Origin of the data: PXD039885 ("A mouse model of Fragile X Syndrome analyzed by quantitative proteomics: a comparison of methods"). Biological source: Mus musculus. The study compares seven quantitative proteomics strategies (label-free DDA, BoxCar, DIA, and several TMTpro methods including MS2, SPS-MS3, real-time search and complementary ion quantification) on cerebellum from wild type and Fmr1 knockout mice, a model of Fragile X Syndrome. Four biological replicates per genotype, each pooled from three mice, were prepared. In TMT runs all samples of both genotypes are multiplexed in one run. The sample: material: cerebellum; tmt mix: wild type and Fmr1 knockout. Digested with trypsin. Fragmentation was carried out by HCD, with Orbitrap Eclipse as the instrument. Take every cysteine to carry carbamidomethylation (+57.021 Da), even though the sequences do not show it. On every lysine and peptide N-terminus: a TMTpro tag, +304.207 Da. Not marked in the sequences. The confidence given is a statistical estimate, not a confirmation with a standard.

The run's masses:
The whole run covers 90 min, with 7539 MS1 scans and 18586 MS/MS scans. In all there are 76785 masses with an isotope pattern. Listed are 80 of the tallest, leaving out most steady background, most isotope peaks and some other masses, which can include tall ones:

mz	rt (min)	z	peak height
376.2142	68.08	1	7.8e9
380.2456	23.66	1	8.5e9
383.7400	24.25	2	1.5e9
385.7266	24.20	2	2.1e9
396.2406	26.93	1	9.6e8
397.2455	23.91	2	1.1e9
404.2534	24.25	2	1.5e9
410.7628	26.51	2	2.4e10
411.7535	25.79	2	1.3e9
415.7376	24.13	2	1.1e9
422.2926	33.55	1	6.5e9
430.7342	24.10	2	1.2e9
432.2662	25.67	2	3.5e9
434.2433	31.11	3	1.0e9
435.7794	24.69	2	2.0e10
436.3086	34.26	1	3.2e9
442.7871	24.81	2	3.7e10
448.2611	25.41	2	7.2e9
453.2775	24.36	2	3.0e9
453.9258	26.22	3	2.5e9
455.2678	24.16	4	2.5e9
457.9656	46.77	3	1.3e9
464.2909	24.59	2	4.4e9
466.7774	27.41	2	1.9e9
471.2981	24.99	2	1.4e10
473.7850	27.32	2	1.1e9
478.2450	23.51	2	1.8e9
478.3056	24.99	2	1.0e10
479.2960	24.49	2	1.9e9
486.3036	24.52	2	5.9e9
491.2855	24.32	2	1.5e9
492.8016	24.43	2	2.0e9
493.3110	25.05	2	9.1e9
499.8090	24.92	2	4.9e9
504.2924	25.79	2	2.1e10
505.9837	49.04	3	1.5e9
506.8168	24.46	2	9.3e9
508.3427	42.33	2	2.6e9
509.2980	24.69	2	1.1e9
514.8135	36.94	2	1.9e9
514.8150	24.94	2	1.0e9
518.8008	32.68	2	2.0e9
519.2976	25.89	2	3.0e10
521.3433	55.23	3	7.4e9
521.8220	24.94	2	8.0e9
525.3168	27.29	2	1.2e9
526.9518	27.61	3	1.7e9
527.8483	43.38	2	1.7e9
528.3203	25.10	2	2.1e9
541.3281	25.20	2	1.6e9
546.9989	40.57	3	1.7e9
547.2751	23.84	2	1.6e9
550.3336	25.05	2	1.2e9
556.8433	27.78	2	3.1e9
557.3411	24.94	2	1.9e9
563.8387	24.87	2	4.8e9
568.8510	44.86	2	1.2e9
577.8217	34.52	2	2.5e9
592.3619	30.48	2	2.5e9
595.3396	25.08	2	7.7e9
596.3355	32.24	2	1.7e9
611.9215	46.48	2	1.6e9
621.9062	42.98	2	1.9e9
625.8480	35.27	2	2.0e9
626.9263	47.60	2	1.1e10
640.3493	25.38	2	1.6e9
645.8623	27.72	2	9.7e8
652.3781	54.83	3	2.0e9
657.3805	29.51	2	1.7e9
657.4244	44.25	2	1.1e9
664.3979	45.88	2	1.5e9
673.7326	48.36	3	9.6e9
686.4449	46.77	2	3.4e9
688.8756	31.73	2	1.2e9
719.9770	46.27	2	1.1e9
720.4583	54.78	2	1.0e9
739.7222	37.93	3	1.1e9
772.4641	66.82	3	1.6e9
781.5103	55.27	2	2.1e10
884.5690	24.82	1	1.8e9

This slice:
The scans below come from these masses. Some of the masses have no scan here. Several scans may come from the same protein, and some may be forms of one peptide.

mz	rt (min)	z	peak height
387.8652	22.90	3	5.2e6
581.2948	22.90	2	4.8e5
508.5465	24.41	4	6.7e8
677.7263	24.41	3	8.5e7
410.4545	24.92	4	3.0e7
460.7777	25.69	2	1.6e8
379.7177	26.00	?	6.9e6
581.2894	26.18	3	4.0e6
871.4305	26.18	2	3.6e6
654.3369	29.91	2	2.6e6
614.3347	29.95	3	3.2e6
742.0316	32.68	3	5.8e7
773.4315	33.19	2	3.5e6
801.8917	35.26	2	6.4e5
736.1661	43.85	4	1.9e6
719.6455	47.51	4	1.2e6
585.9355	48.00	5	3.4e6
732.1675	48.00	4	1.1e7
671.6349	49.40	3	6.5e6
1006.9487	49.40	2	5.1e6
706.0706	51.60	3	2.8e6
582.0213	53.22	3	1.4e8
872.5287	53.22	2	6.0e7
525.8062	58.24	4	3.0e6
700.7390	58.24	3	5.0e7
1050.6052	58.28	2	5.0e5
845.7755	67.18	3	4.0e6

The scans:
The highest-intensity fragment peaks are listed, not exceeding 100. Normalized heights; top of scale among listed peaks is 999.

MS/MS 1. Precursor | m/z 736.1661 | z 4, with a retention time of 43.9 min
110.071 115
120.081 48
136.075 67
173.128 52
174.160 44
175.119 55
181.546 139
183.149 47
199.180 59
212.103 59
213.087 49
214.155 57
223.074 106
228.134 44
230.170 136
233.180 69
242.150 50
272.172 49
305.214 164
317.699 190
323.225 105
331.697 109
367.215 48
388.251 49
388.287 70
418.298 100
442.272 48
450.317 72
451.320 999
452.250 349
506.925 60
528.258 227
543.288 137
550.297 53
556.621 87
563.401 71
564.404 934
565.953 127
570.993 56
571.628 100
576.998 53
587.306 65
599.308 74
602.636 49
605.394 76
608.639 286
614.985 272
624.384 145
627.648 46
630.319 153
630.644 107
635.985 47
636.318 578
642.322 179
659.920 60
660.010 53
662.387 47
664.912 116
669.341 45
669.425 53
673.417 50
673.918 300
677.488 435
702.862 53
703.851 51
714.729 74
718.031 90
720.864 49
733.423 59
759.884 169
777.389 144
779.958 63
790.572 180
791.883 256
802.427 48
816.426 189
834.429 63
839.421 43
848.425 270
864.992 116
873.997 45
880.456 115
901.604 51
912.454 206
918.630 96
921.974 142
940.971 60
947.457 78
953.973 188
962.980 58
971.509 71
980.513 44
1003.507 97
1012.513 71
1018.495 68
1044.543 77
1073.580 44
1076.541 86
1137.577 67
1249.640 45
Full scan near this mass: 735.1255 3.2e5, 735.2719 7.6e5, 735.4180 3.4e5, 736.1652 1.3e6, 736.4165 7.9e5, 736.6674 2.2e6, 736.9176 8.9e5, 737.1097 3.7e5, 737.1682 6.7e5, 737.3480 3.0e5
Assignments: 451.320 is y1; 564.404 is y2; 677.488 is y3; 790.572 is y4; 918.630 is y5; 452.250 is b1; 662.387 is b3; 733.423 is b4; 1137.577 is b8; 791.883 is b12++; 528.258 is b12+++; 848.425 is b13++; 565.953 is b13+++; 912.454 is b14++; 608.639 is b14+++; 962.980 is b15++; 642.322 is b15+++; 1012.513 is b16++; 1076.541 is b17++; 718.031 is b17+++; 901.604 is y5-NH3; 669.425 is b4-CH4SO; 1073.580 is b8-CH4SO; 839.421 is b13-H2O++; 953.973 is b15-H2O++; 1003.507 is b16-H2O++; 214.155 is LQ-CO internal; 228.134 is NL internal; 242.150 is LQ internal; 110.071 is immonium H; 305.214 is tag ion
Candidate peptides: {"M[+15.9949]PLATSTDHGHNLQTVQLLIK": "high, 99%"}

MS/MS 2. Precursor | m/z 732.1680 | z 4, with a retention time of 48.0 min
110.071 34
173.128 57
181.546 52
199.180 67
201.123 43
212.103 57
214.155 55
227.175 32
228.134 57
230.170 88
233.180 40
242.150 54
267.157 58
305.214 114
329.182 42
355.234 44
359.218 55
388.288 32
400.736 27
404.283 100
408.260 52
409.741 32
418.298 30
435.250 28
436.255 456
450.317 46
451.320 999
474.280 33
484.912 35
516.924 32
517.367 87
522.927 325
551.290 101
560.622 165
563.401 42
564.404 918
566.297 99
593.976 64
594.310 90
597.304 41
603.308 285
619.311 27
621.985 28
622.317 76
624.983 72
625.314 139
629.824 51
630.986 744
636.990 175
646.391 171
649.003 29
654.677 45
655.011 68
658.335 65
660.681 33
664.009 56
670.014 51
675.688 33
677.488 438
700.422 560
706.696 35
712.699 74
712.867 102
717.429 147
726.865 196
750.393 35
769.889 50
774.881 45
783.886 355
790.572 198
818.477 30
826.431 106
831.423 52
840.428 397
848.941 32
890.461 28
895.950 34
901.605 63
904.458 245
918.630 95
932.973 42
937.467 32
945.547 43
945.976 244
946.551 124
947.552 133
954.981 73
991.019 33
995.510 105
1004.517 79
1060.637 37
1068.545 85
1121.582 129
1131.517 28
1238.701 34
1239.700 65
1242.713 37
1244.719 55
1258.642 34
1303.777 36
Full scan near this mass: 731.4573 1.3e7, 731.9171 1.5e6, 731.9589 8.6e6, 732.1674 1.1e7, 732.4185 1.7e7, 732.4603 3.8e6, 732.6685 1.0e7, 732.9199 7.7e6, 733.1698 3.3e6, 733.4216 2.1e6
Against scan 1, this peptide measures about 15.99 Da lighter. Shared peaks include scan 1's y1, y2, y3, y4 and y5. Moved by the same mass, divided by the ion's charge: that scan's b1 to 436.255, b3 to 646.391, b4 to 717.429, b8 to 1121.582, b12++ to 783.886.
Assignments: 451.320 is y1; 564.404 is y2; 677.488 is y3; 790.572 is y4; 918.630 is y5; 436.255 is b1; 646.391 is b3; 717.429 is b4; 818.477 is b5; 1121.582 is b8; 1258.642 is b9; 629.824 is b9++; 658.335 is b10++; 726.865 is b11++; 484.912 is b11+++; 783.886 is b12++; 522.927 is b12+++; 840.428 is b13++; 560.622 is b13+++; 904.458 is b14++; 603.308 is b14+++; 954.981 is b15++; 636.990 is b15+++; 1004.517 is b16++; 670.014 is b16+++; 1068.545 is b17++; 712.699 is b17+++; 750.393 is b18+++; 901.605 is y5-NH3; 774.881 is b12-H2O++; 831.423 is b13-H2O++; 895.950 is b14-NH3++; 945.976 is b15-H2O++; 995.510 is b16-H2O++; 408.260 is a1; 173.128 is TV-CO internal; 199.180 is LL-CO internal; 201.123 is TV internal; 214.155 is LQ-CO internal; 227.175 is LL internal; 228.134 is NL internal; 242.150 is LQ internal; 329.182 is QTV internal; 355.234 is QLL internal; 110.071 is immonium H; 305.214 is tag ion
Candidate peptides: {"MPLATSTDHGHNLQTVQLLIK": "high, 99%"}

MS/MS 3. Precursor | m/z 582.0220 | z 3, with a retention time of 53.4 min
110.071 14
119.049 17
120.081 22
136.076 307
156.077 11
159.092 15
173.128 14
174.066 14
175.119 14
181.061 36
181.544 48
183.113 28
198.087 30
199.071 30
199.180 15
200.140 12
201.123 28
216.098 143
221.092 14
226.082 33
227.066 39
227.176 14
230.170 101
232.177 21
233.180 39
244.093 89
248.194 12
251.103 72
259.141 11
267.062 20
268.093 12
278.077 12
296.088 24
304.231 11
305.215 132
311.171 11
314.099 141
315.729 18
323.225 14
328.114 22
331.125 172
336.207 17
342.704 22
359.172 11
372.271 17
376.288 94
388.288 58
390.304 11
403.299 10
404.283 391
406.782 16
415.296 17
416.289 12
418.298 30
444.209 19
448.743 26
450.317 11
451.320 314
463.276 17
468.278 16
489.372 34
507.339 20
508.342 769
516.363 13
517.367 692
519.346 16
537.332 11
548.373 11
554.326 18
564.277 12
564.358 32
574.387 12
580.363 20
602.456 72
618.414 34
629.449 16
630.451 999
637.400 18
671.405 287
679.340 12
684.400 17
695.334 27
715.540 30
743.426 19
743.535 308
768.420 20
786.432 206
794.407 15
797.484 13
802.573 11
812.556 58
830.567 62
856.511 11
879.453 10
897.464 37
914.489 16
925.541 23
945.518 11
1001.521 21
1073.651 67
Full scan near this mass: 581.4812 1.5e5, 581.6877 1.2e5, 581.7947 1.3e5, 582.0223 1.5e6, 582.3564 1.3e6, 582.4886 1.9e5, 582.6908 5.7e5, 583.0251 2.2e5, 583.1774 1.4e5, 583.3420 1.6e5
Assignments: 451.320 is y1; 508.342 is y2; 671.405 is y3; 336.207 is y3++; 786.432 is y4; 914.489 is y5; 1001.521 is y6; 404.283 is b1; 517.367 is b2; 630.451 is b3; 743.535 is b4; 830.567 is b5; 1073.651 is b7; 768.420 is y4-H2O; 897.464 is y5-NH3; 448.743 is y5-H2O++; 812.556 is b5-H2O; 376.288 is a1; 489.372 is a2; 602.456 is a3; 715.540 is a4; 802.573 is a5; 173.128 is LS-CO internal; 183.113 is LS-H2O internal; 198.087 is SQ-H2O internal; 199.180 is LL-CO internal; 201.123 is LS internal; 216.098 is SQ internal; 221.092 is YG internal; 227.176 is LL internal; 244.093 is QD internal; 331.125 is SQD internal; 444.209 is LSQD internal; 136.076 is immonium Y; 305.215 is tag ion
Candidate peptides: {"VLLLSQDYGK": "high, 99%"}

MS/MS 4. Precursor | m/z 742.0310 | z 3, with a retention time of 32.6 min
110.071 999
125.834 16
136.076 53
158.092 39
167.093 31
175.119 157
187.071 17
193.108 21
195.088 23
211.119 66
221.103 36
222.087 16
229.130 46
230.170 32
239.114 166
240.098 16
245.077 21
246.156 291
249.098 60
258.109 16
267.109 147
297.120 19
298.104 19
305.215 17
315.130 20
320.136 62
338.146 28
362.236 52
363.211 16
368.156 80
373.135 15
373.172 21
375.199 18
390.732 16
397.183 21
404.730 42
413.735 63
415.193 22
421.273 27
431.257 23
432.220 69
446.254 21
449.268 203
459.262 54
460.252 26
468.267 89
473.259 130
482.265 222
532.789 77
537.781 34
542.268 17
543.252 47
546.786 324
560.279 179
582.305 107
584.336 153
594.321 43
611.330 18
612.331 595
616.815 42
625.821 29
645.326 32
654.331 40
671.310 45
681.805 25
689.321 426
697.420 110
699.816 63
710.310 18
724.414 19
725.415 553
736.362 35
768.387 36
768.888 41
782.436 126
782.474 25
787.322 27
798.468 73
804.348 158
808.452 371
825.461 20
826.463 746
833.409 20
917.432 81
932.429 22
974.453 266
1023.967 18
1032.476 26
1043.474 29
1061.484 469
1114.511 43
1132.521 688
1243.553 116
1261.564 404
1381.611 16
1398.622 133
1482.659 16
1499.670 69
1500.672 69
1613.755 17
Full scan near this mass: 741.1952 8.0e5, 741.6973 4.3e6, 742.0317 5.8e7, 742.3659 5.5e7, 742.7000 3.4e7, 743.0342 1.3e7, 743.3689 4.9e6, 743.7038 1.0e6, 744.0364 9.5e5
Assignments: 175.119 is y1; 246.156 is y2; 375.199 is y3; 432.220 is y4; 560.279 is y5; 689.321 is y6; 804.348 is y7; 917.432 is y8; 974.453 is y9; 1061.484 is y10; 1132.521 is y11; 1261.564 is y12; 1398.622 is y13; 699.816 is y13++; 1499.670 is y14; 362.236 is b1; 449.268 is b2; 612.331 is b3; 725.415 is b4; 826.463 is b5; 482.265 is b6++; 546.786 is b7++; 582.305 is b8++; 625.821 is b9++; 654.331 is b10++; 768.387 is b12++; 158.092 is y1-NH3; 229.130 is y2-NH3; 415.193 is y4-NH3; 542.268 is y5-H2O; 543.252 is y5-NH3; 671.310 is y6-H2O; 787.322 is y7-NH3; 1043.474 is y10-H2O; 1114.511 is y11-H2O; 1243.553 is y12-H2O; 1482.659 is y14-NH3; 431.257 is b2-H2O; 594.321 is b3-H2O; 808.452 is b5-H2O; 473.259 is b6-H2O++; 537.781 is b7-H2O++; 616.815 is b9-H2O++; 645.326 is b10-H2O++; 421.273 is a2; 584.336 is a3; 697.420 is a4; 798.468 is a5; 736.362 is precursor-NH3+++; 187.071 is GE internal; 211.119 is TH-CO internal; 221.103 is TH-H2O internal; 239.114 is TH internal; 240.098 is EQ-H2O internal; 245.077 is DE internal; 249.098 is HE-H2O internal; 258.109 is EQ internal; 267.109 is HE internal; 297.120 is EQG-H2O internal; 315.130 is EQG internal; 320.136 is HEA-H2O internal; 338.146 is HEA internal; 368.156 is THE internal; 373.135 is DEQ internal; 373.172 is SGLD internal; 110.071 is immonium H; 136.076 is immonium Y; 305.215 is tag ion; 768.888 is b12++ isotope; 1500.672 is y14 isotope
Candidate peptides: {"GSYLTHEASGLDEQGEAR": "high, 99%"}

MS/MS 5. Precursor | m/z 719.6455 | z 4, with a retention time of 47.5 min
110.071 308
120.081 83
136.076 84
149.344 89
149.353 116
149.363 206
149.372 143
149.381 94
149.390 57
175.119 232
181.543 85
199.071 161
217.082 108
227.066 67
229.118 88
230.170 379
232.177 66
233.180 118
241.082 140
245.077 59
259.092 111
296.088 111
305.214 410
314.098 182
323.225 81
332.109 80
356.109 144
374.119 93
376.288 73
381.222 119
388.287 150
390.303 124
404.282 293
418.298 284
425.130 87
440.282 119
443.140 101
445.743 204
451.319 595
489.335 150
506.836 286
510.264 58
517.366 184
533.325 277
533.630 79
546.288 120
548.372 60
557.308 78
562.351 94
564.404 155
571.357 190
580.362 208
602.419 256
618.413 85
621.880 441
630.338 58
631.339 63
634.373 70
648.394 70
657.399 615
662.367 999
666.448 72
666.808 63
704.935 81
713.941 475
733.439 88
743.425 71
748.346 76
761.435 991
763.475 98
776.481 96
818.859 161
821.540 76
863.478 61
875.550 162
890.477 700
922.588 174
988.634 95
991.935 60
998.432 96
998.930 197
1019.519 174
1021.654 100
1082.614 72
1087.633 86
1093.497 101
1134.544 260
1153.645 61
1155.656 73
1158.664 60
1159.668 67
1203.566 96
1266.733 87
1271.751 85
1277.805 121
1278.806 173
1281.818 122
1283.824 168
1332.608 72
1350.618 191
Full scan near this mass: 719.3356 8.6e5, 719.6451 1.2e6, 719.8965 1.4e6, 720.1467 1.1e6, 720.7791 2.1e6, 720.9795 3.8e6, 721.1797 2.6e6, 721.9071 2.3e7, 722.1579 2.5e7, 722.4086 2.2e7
Assignments: 451.319 is y1; 580.362 is y2; 506.836 is y3++; 571.357 is y4++; 621.880 is y5++; 657.399 is y6++; 713.941 is y7++; 763.475 is y8++; 404.282 is b1; 533.325 is b2; 662.367 is b3; 761.435 is b4; 890.477 is b5; 1019.519 is b6; 1134.544 is b7; 1350.618 is b9; 562.351 is y2-H2O; 648.394 is y6-H2O++; 704.935 is y7-H2O++; 743.425 is b4-H2O; 1203.566 is b8-H2O; 1332.608 is b9-H2O; 376.288 is a1; 634.373 is a3; 733.439 is a4; 199.071 is SE-H2O internal; 217.082 is SE internal; 227.066 is ED-H2O internal; 229.118 is EV internal; 241.082 is EE-H2O internal; 245.077 is ED internal; 259.092 is EE internal; 314.098 is EDS-H2O internal; 332.109 is EDS internal; 356.109 is EED-H2O internal; 374.119 is EED internal; 305.214 is tag ion
Candidate peptides: {"VEEVEEDSEVLATEKEK": "high, 99%"}

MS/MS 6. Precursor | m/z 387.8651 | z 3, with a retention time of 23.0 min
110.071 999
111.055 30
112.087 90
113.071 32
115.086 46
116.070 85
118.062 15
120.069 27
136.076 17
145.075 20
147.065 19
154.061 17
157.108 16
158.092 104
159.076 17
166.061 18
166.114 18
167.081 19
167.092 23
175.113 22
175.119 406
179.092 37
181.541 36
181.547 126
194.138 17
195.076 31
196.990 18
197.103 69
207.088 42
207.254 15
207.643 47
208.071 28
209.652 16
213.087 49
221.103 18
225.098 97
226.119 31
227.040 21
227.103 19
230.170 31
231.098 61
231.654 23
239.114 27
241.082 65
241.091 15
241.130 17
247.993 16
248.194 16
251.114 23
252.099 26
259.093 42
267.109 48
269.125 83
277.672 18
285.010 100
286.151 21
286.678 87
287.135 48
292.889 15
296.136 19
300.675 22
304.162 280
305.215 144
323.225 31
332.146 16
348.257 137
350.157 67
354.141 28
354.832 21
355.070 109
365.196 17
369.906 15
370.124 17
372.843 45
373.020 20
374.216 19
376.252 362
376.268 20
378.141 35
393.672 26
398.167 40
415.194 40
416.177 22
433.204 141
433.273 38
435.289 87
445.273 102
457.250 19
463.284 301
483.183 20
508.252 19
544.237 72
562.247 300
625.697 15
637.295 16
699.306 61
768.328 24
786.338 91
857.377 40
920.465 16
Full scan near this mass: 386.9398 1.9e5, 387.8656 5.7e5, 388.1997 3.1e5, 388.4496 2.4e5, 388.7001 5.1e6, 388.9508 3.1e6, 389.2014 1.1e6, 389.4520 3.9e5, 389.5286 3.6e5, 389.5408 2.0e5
Assignments: 175.119 is y1; 304.162 is y2; 433.204 is y3; 562.247 is y4; 699.306 is y5; 350.157 is y5++; 786.338 is y6; 393.672 is y6++; 376.252 is b1; 463.284 is b2; 300.675 is b3++; 365.196 is b4++; 157.108 is y1-H2O; 158.092 is y1-NH3; 286.151 is y2-H2O; 287.135 is y2-NH3; 415.194 is y3-H2O; 416.177 is y3-NH3; 544.237 is y4-H2O; 768.328 is y6-H2O; 445.273 is b2-H2O; 348.257 is a1; 435.289 is a2; 197.103 is SH-CO internal; 207.088 is SH-H2O internal; 225.098 is SH internal; 231.098 is EE-CO internal; 239.114 is HE-CO internal; 241.082 is EE-H2O internal; 259.093 is EE internal; 267.109 is HE internal; 354.141 is SHE internal; 483.183 is SHEE internal; 110.071 is immonium H; 112.087 is immonium R-NH3; 305.215 is tag ion
Candidate peptides: {"ASHEEER": "high, 99%"}

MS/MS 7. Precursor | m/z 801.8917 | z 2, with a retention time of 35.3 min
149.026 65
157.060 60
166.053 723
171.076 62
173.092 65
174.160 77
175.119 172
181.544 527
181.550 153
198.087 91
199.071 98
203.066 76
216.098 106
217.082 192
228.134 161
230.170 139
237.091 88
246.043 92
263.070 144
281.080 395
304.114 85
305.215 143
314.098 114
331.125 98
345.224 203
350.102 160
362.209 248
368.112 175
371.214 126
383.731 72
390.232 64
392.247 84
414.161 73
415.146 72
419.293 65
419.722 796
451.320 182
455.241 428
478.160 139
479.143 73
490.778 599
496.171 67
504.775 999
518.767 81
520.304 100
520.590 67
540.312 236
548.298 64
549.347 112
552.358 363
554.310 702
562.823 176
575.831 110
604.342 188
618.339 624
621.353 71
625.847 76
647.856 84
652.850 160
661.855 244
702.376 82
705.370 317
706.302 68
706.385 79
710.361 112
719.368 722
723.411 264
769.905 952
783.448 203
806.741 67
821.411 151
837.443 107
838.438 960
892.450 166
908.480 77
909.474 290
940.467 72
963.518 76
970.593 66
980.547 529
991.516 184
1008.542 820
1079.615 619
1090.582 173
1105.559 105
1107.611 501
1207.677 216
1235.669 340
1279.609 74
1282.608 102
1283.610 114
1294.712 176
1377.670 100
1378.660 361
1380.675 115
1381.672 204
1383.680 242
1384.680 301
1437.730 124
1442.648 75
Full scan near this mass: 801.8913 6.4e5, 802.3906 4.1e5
Assignments: 166.053 is y1; 281.080 is y2; 368.112 is y3; 496.171 is y4; 723.411 is b3; 838.438 is b4; 909.474 is b5; 455.241 is b5++; 1008.542 is b6; 504.775 is b6++; 1107.611 is b7; 554.310 is b7++; 1235.669 is b8; 618.339 is b8++; 661.855 is b9++; 1437.730 is b10; 719.368 is b10++; 217.082 is y2-CH4SO; 263.070 is y2-H2O; 304.114 is y3-CH4SO; 350.102 is y3-H2O; 478.160 is y4-H2O; 479.143 is y4-NH3; 706.385 is b3-NH3; 821.411 is b4-NH3; 892.450 is b5-NH3; 991.516 is b6-NH3; 1090.582 is b7-NH3; 652.850 is b9-H2O++; 710.361 is b10-H2O++; 980.547 is a6; 1079.615 is a7; 1207.677 is a8; 198.087 is QS-H2O internal; 203.066 is SD internal; 216.098 is QS internal; 228.134 is VQ internal; 331.125 is QSD internal; 305.215 is tag ion
Candidate peptides: {"RFDDAVVQSDM[+15.9949]": "high, 99%"}

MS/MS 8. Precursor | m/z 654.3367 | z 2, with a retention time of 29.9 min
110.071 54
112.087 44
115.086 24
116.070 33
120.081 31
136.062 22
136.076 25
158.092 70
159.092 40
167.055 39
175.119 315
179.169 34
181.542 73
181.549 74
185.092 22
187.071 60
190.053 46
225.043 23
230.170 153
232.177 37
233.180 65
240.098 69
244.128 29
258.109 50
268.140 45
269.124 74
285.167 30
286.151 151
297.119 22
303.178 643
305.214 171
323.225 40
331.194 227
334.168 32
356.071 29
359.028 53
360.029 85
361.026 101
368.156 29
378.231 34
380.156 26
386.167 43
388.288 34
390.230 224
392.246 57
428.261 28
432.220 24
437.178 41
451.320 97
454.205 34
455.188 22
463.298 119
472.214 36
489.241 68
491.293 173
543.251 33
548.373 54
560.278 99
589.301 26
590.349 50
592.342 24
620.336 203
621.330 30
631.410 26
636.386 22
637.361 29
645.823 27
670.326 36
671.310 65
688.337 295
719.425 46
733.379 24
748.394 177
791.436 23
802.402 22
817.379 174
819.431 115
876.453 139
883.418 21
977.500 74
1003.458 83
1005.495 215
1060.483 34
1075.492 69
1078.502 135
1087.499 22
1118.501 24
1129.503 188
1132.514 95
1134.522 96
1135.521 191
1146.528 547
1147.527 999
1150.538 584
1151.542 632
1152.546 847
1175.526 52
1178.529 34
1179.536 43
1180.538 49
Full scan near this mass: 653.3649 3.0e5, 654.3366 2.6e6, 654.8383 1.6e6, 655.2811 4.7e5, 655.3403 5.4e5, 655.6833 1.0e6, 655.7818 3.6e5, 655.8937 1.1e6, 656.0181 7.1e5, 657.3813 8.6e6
Assignments: 175.119 is y1; 303.178 is y2; 432.220 is y3; 489.241 is y4; 560.278 is y5; 688.337 is y6; 817.379 is y7; 491.293 is b1; 620.336 is b2; 748.394 is b3; 819.431 is b4; 876.453 is b5; 1005.495 is b6; 158.092 is y1-NH3; 285.167 is y2-H2O; 286.151 is y2-NH3; 472.214 is y4-NH3; 543.251 is y5-NH3; 670.326 is y6-H2O; 671.310 is y6-NH3; 802.402 is b4-NH3; 463.298 is a1; 592.342 is a2; 791.436 is a4; 977.500 is a6; 645.823 is precursor-NH3++; 240.098 is AGE-H2O internal; 258.109 is AGE internal; 386.167 is EQAG internal; 112.087 is immonium R-NH3; 159.092 is immonium W; 305.214 is tag ion
Candidate peptides: {"WEQAGEQR": "high, 99%"}

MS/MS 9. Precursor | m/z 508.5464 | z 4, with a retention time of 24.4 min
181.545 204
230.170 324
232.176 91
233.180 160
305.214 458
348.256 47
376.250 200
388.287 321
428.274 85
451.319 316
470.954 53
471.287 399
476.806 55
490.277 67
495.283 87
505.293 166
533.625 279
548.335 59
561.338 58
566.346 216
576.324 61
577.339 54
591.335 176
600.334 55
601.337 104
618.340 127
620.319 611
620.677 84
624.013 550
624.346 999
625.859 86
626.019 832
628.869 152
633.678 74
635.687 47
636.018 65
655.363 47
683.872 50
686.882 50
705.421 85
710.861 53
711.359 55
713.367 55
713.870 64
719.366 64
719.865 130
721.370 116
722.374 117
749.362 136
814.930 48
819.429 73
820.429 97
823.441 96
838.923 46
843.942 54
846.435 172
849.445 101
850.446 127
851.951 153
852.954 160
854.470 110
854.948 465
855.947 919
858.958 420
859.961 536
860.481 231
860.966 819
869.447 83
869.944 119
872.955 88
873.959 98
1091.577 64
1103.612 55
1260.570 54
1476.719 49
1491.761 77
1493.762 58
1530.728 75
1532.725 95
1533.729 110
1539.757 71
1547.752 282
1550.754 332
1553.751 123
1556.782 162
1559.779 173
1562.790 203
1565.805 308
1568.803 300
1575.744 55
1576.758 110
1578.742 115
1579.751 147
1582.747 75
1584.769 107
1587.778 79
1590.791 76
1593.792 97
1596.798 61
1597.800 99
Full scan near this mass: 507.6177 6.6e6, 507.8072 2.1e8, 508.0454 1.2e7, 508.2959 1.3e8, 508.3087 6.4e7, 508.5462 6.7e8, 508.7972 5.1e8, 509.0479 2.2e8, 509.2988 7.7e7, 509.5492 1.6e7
Assignments: 451.319 is y1; 566.346 is y2; 428.274 is y5+++; 471.287 is y6+++; 376.250 is b1; 505.293 is b2; 620.319 is b3; 749.362 is b4; 591.335 is b5++; 655.363 is b6++; 548.335 is y2-H2O; 705.421 is y3-NH3; 348.256 is a1; 721.370 is a4; 305.214 is tag ion
Candidate peptides: {"AEDEKQRDK": "fairly high, 90%"}

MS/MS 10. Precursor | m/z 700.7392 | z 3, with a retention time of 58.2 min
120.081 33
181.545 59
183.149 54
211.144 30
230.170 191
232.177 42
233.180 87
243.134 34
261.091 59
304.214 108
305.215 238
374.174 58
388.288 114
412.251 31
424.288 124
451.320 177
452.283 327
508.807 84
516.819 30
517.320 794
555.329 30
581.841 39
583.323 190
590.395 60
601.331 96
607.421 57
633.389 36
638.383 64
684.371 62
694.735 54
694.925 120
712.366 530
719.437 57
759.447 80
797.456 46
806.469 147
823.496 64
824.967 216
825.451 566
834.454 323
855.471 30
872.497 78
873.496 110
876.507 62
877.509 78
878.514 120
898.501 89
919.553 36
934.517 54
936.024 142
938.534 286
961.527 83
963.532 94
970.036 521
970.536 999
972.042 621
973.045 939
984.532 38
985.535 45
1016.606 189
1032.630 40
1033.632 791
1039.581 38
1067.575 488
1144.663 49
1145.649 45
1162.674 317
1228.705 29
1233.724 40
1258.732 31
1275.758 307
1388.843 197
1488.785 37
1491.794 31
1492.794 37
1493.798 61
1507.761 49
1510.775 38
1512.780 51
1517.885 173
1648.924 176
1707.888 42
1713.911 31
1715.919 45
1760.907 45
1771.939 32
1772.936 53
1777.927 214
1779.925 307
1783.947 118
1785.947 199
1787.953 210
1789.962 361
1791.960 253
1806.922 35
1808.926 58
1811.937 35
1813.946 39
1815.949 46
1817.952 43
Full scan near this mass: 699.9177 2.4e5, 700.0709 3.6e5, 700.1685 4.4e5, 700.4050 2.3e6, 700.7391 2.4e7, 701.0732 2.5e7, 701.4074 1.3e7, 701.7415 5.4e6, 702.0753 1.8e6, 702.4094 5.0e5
Assignments: 451.320 is y1; 607.421 is y2; 304.214 is y2++; 823.496 is y4; 412.251 is y4++; 1033.632 is y6; 517.320 is y6++; 1162.674 is y7; 581.841 is y7++; 1275.758 is y8; 638.383 is y8++; 1388.843 is y9; 694.925 is y9++; 1517.885 is y10; 759.447 is y10++; 1648.924 is y11; 824.967 is y11++; 452.283 is b1; 583.323 is b2; 712.366 is b3; 825.451 is b4; 938.534 is b5; 1067.575 is b6; 1493.798 is b10; 590.395 is y2-NH3; 719.437 is y3-NH3; 806.469 is y4-NH3; 919.553 is y5-NH3; 1016.606 is y6-NH3; 508.807 is y6-NH3++; 1144.663 is y7-H2O; 1145.649 is y7-NH3; 1258.732 is y8-NH3; 424.288 is a1; 555.329 is a2; 684.371 is a3; 797.456 is a4; 1039.581 is a6; 694.735 is precursor-H2O+++; 183.149 is PL-CO internal; 211.144 is PL internal; 243.134 is EL internal; 261.091 is ME internal; 374.174 is MEL internal; 120.081 is immonium F; 305.215 is tag ion
Candidate peptides: {"FMELLEPLSERK": "high, 99%"}

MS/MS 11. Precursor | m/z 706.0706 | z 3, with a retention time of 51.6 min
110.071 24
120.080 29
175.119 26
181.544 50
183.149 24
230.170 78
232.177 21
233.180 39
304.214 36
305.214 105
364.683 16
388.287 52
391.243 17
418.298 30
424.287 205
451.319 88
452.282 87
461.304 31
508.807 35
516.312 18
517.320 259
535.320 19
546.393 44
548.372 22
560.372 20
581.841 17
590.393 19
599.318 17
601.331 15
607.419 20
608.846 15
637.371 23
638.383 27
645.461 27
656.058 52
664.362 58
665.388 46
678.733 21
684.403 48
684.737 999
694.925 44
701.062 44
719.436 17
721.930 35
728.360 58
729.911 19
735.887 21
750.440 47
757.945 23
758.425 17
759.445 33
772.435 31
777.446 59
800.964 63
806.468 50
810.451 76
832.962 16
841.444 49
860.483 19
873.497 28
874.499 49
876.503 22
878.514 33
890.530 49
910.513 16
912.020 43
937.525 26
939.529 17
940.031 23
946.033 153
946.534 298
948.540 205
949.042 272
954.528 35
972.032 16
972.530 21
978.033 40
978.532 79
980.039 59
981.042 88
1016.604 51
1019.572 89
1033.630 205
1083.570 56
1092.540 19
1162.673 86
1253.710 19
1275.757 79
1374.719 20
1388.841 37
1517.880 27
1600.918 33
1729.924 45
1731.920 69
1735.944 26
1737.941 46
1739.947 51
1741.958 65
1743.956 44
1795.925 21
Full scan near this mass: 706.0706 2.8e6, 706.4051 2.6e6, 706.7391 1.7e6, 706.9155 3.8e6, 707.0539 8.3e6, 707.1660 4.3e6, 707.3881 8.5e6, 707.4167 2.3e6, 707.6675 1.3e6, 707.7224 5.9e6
Relative to scan 10, this peptide measures about 15.99 Da heavier. The peaks in common include that scan's y7, y7++, y8, y8++, y9, y9++, y10 and y10++. Moved by the same mass: that scan's b2 to 599.318, b3 to 728.360, b4 to 841.444, b5 to 954.528, b6 to 1083.570.
Assignments: 451.319 is y1; 607.419 is y2; 304.214 is y2++; 1033.630 is y6; 517.320 is y6++; 1162.673 is y7; 581.841 is y7++; 1275.757 is y8; 638.383 is y8++; 1388.841 is y9; 694.925 is y9++; 1517.880 is y10; 759.445 is y10++; 832.962 is y11++; 452.282 is b1; 599.318 is b2; 728.360 is b3; 841.444 is b4; 954.528 is b5; 1083.570 is b6; 590.393 is y2-NH3; 719.436 is y3-NH3; 806.468 is y4-NH3; 1016.604 is y6-NH3; 508.807 is y6-NH3++; 750.440 is y10-H2O++; 1600.918 is y11-CH4SO; 800.964 is y11-CH4SO++; 535.320 is b2-CH4SO; 664.362 is b3-CH4SO; 777.446 is b4-CH4SO; 890.530 is b5-CH4SO; 1019.572 is b6-CH4SO; 424.287 is a1; 684.737 is precursor-CH4SO+++; 120.080 is immonium F; 305.214 is tag ion
Candidate peptides: {"FM[+15.9949]ELLEPLSERK": "high, 99%"}

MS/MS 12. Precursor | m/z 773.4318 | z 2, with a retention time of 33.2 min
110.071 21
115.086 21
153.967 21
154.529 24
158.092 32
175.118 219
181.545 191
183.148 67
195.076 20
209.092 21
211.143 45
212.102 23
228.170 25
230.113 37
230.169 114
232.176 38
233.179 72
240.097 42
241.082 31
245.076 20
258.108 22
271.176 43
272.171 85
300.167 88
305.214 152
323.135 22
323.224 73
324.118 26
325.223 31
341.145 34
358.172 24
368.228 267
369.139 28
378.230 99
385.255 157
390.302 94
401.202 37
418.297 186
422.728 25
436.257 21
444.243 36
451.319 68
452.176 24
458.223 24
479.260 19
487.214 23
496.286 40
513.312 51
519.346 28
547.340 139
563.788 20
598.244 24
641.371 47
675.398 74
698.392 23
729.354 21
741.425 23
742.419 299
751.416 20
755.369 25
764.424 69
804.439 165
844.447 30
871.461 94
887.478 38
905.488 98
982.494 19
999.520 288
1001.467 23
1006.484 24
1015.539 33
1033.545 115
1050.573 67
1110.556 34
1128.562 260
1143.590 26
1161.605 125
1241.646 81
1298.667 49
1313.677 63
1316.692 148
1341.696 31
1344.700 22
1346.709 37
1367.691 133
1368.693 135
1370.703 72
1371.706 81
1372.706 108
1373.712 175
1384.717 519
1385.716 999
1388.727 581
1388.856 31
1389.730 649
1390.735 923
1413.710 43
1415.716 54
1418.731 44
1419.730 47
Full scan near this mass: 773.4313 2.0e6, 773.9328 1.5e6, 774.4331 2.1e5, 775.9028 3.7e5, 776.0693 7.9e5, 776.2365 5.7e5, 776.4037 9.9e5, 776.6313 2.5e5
Assignments: 175.118 is y1; 385.255 is y3; 513.312 is y4; 641.371 is y5; 742.419 is y6; 871.461 is y7; 999.520 is y8; 1128.562 is y9; 418.297 is b1; 547.340 is b2; 675.398 is b3; 804.439 is b4; 905.488 is b5; 1033.545 is b6; 1161.605 is b7; 158.092 is y1-NH3; 271.176 is y2-NH3; 368.228 is y3-NH3; 496.286 is y4-NH3; 982.494 is y8-NH3; 1110.556 is y9-H2O; 887.478 is b5-H2O; 1015.539 is b6-H2O; 1143.590 is b7-H2O; 390.302 is a1; 519.346 is a2; 764.424 is precursor-H2O++; 358.172 is TQQ internal; 487.214 is QETQ internal; 305.214 is tag ion
Candidate peptides: {"LEQETQQPLR": "high, 99%"}

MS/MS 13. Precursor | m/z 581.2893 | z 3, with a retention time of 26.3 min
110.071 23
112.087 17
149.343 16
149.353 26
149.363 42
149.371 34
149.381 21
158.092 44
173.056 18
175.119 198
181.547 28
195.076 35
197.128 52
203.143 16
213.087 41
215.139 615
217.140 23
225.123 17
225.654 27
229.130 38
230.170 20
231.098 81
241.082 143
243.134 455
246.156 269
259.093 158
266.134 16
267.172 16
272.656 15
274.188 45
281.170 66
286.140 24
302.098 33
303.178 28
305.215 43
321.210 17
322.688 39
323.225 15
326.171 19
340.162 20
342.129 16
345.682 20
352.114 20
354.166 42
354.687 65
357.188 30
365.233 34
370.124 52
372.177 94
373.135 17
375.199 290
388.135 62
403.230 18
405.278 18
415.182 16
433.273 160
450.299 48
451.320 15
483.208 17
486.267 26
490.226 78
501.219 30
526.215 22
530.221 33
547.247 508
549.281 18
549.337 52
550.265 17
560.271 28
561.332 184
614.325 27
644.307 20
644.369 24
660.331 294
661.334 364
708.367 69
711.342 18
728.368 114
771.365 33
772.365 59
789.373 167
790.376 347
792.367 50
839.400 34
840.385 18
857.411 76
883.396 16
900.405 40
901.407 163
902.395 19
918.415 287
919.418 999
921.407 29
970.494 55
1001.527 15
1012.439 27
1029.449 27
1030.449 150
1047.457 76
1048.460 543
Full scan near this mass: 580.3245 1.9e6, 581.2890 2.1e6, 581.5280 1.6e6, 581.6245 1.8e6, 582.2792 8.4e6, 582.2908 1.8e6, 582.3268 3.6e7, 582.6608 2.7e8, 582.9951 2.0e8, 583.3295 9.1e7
Assignments: 175.119 is y1; 274.188 is y2; 403.230 is y3; 550.265 is y4; 792.367 is y6; 921.407 is y7; 433.273 is b1; 561.332 is b2; 708.367 is b3; 158.092 is y1-NH3; 486.267 is y4-CH4SO; 614.325 is y5-CH4SO; 728.368 is y6-CH4SO; 857.411 is y7-CH4SO; 970.494 is y8-CH4SO; 644.369 is b3-CH4SO; 405.278 is a1; 112.087 is immonium R-NH3; 305.215 is tag ion
Candidate peptides: {"QQM[+15.9949]LENQM[+15.9949]EVR": "fairly high, 90%"}

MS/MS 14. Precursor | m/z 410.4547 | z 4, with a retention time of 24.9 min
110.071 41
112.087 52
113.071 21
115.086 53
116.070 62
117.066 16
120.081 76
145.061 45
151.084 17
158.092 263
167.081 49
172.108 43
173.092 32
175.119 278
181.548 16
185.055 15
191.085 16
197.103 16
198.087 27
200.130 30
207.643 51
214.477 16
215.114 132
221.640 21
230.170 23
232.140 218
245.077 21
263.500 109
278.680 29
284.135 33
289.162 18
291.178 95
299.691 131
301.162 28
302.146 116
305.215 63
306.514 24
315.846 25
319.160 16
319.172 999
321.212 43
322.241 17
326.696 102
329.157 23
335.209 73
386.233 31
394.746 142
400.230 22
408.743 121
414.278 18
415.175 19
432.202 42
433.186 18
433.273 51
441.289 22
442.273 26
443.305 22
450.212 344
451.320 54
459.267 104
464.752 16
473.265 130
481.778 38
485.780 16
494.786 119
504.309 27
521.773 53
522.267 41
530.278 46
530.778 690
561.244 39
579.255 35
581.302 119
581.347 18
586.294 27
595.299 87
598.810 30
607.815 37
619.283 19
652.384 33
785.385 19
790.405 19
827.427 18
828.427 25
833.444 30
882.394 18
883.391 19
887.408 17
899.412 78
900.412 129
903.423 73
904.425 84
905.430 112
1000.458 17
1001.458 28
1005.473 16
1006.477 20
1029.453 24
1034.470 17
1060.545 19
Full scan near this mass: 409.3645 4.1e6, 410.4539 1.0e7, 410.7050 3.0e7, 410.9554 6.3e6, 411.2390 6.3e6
Assignments: 175.119 is y1; 232.140 is y2; 319.172 is y3; 450.212 is y4; 579.255 is y5; 442.273 is b1; 221.640 is b1++; 299.691 is b2++; 200.130 is b2+++; 335.209 is b3++; 408.743 is b4++; 473.265 is b5++; 315.846 is b5+++; 1060.545 is b6; 530.778 is b6++; 595.299 is b7++; 158.092 is y1-NH3; 215.114 is y2-NH3; 301.162 is y3-H2O; 302.146 is y3-NH3; 151.084 is y3-H2O++; 432.202 is y4-H2O; 433.186 is y4-NH3; 561.244 is y5-H2O; 581.347 is b2-NH3; 291.178 is b2-NH3++; 652.384 is b3-NH3; 326.696 is b3-NH3++; 400.230 is b4-NH3++; 464.752 is b5-NH3++; 521.773 is b6-H2O++; 522.267 is b6-NH3++; 586.294 is b7-H2O++; 414.278 is a1; 117.066 is SG-CO internal; 145.061 is SG internal; 245.077 is ED internal; 110.071 is immonium H; 112.087 is immonium R-NH3; 120.081 is immonium F; 305.215 is tag ion
Candidate peptides: {"HRAFEDEMSGR": "high, 99%"}

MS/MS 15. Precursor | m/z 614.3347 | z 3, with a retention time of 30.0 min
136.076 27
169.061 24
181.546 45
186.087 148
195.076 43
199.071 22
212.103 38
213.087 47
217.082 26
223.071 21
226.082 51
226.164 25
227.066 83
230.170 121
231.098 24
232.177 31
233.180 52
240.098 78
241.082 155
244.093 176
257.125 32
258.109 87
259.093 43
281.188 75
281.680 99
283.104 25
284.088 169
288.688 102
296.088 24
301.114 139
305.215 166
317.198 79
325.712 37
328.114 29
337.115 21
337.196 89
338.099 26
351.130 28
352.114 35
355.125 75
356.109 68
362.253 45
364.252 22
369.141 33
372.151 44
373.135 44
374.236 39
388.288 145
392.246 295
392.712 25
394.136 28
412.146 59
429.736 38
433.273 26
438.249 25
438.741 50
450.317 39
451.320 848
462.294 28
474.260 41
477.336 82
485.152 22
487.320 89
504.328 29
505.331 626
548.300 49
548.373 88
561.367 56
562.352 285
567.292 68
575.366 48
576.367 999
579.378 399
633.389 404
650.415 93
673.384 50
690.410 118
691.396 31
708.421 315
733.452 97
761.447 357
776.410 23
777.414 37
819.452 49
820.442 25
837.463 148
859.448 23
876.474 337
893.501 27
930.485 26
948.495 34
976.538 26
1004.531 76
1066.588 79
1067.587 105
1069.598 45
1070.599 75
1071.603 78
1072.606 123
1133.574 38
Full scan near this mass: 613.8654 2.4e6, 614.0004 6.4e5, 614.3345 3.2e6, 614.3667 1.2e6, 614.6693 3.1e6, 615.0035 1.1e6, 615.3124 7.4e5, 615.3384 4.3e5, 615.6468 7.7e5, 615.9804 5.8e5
Assignments: 451.320 is y1; 226.164 is y1++; 579.378 is y2; 708.421 is y3; 837.463 is y4; 392.246 is b1; 505.331 is b2; 576.367 is b3; 633.389 is b4; 761.447 is b5; 876.474 is b6; 1004.531 is b7; 1133.574 is b8; 561.367 is y2-H2O; 562.352 is y2-NH3; 281.680 is y2-NH3++; 690.410 is y3-H2O; 691.396 is y3-NH3; 819.452 is y4-H2O; 820.442 is y4-NH3; 948.495 is y5-NH3; 474.260 is y5-H2O++; 487.320 is b2-H2O; 859.448 is b6-NH3; 364.252 is a1; 477.336 is a2; 548.373 is a3; 733.452 is a5; 976.538 is a7; 186.087 is GQ internal; 231.098 is EE-CO internal; 240.098 is QE-H2O internal; 241.082 is EE-H2O internal; 244.093 is QD internal; 257.125 is AGQ internal; 258.109 is QE internal; 259.093 is EE internal; 301.114 is GQD internal; 355.125 is DQE-H2O internal; 372.151 is QDQ internal; 373.135 is DQE internal; 305.215 is tag ion
Candidate peptides: {"SLAGQDQEEQK": "high, 99%"}

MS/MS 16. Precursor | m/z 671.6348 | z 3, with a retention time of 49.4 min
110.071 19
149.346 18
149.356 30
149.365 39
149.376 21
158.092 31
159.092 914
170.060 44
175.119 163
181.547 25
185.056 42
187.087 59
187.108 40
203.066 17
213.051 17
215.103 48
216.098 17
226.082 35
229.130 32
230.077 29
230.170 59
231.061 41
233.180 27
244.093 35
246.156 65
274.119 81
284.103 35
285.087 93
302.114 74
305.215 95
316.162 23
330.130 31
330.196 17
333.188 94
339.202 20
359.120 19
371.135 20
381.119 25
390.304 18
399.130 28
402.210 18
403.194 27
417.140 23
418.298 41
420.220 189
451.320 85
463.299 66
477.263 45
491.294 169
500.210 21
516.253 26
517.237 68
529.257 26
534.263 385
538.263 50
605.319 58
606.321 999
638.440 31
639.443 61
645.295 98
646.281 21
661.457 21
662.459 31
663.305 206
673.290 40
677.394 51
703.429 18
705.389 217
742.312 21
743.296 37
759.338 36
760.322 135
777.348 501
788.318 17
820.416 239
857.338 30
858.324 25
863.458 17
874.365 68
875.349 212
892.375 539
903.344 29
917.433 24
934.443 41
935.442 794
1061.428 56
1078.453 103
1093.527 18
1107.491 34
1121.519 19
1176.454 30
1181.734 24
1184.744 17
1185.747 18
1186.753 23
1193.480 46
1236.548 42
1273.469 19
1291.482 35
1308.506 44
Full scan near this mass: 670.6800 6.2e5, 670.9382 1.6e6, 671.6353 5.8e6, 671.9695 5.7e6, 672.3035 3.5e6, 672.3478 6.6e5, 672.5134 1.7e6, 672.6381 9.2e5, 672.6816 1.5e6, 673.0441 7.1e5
Assignments: 175.119 is y1; 246.156 is y2; 333.188 is y3; 420.220 is y4; 534.263 is y5; 663.305 is y6; 777.348 is y7; 892.375 is y8; 1078.453 is y9; 1193.480 is y10; 1308.506 is y11; 491.294 is b1; 606.321 is b2; 705.389 is b3; 820.416 is b4; 935.442 is b5; 1121.519 is b6; 1236.548 is b7; 158.092 is y1-NH3; 229.130 is y2-NH3; 316.162 is y3-NH3; 402.210 is y4-H2O; 403.194 is y4-NH3; 516.253 is y5-H2O; 517.237 is y5-NH3; 645.295 is y6-H2O; 646.281 is y6-NH3; 759.338 is y7-H2O; 760.322 is y7-NH3; 874.365 is y8-H2O; 875.349 is y8-NH3; 1061.428 is y9-NH3; 1176.454 is y10-NH3; 1291.482 is y11-NH3; 917.433 is b5-H2O; 463.299 is a1; 677.394 is a3; 1093.527 is a6; 187.108 is DV-CO internal; 203.066 is DD-CO internal; 215.103 is DV internal; 216.098 is NE-CO internal; 226.082 is NE-H2O internal; 230.077 is DN internal; 231.061 is DD internal; 244.093 is NE internal; 274.119 is DW-CO internal; 302.114 is DW internal; 330.130 is DVD internal; 359.120 is DNE internal; 417.140 is DDW internal; 159.092 is immonium W; 305.215 is tag ion
Candidate peptides: {"WDVDDWDNENSSAR": "high, 99%"}

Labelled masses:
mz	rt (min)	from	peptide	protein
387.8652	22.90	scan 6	ASHEEER	Nes
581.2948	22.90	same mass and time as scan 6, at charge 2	ASHEEER	Nes
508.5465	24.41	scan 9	AEDEKQRDK	Hspa8
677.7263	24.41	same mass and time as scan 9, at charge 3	AEDEKQRDK	Hspa8
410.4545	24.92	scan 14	HRAFEDEMSGR	Sptbn1
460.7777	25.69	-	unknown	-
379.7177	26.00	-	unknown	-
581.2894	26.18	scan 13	QQM[+15.9949]LENQM[+15.9949]EVR	Sptbn1
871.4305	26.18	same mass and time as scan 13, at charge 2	QQM[+15.9949]LENQM[+15.9949]EVR	Sptbn1
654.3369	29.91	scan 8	WEQAGEQR	Nes
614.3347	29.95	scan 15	SLAGQDQEEQK	Nes
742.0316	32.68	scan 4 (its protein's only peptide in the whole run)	GSYLTHEASGLDEQGEAR	Cadm4 (rests on one peptide)
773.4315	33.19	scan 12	LEQETQQPLR	Nes
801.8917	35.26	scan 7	RFDDAVVQSDM[+15.9949]	Hspa8
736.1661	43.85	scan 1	M[+15.9949]PLATSTDHGHNLQTVQLLIK	Sptbn1
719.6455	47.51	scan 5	VEEVEEDSEVLATEKEK	Akap12
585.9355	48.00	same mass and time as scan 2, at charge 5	MPLATSTDHGHNLQTVQLLIK	Sptbn1
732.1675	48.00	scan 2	MPLATSTDHGHNLQTVQLLIK	Sptbn1
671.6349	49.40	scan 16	WDVDDWDNENSSAR	Sptbn1
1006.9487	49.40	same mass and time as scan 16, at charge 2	WDVDDWDNENSSAR	Sptbn1
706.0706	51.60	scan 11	FM[+15.9949]ELLEPLSERK	Sptbn1
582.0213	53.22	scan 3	VLLLSQDYGK	Sptbn1
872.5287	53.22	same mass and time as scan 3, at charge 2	VLLLSQDYGK	Sptbn1
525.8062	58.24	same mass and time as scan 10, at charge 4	FMELLEPLSERK	Sptbn1
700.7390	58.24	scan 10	FMELLEPLSERK	Sptbn1
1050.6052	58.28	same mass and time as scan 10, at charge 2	FMELLEPLSERK	Sptbn1
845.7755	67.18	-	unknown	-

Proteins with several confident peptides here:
- Scans 1, 2, 3, 10, 11, 13, 14 and 16: 6 peptides of Spectrin beta chain, non-erythrocytic 1 (Sptbn1, Q62261). These scans cover residues 25-38, 549-558, 680-690, 1422-1432, 1467-1478 and 1505-1525 of its 2363 residues.
- Scans 6, 8, 12 and 15: 4 peptides of Nestin (Nes, Q6P5H2). These scans cover residues 142-148, 1032-1052 and 1568-1575 of its 1864 residues.
- Scans 7 and 9: 2 peptides of Heat shock cognate 71 kDa protein (Hspa8, P63017). These scans cover residues 77-87 and 527-535 of its 646 residues.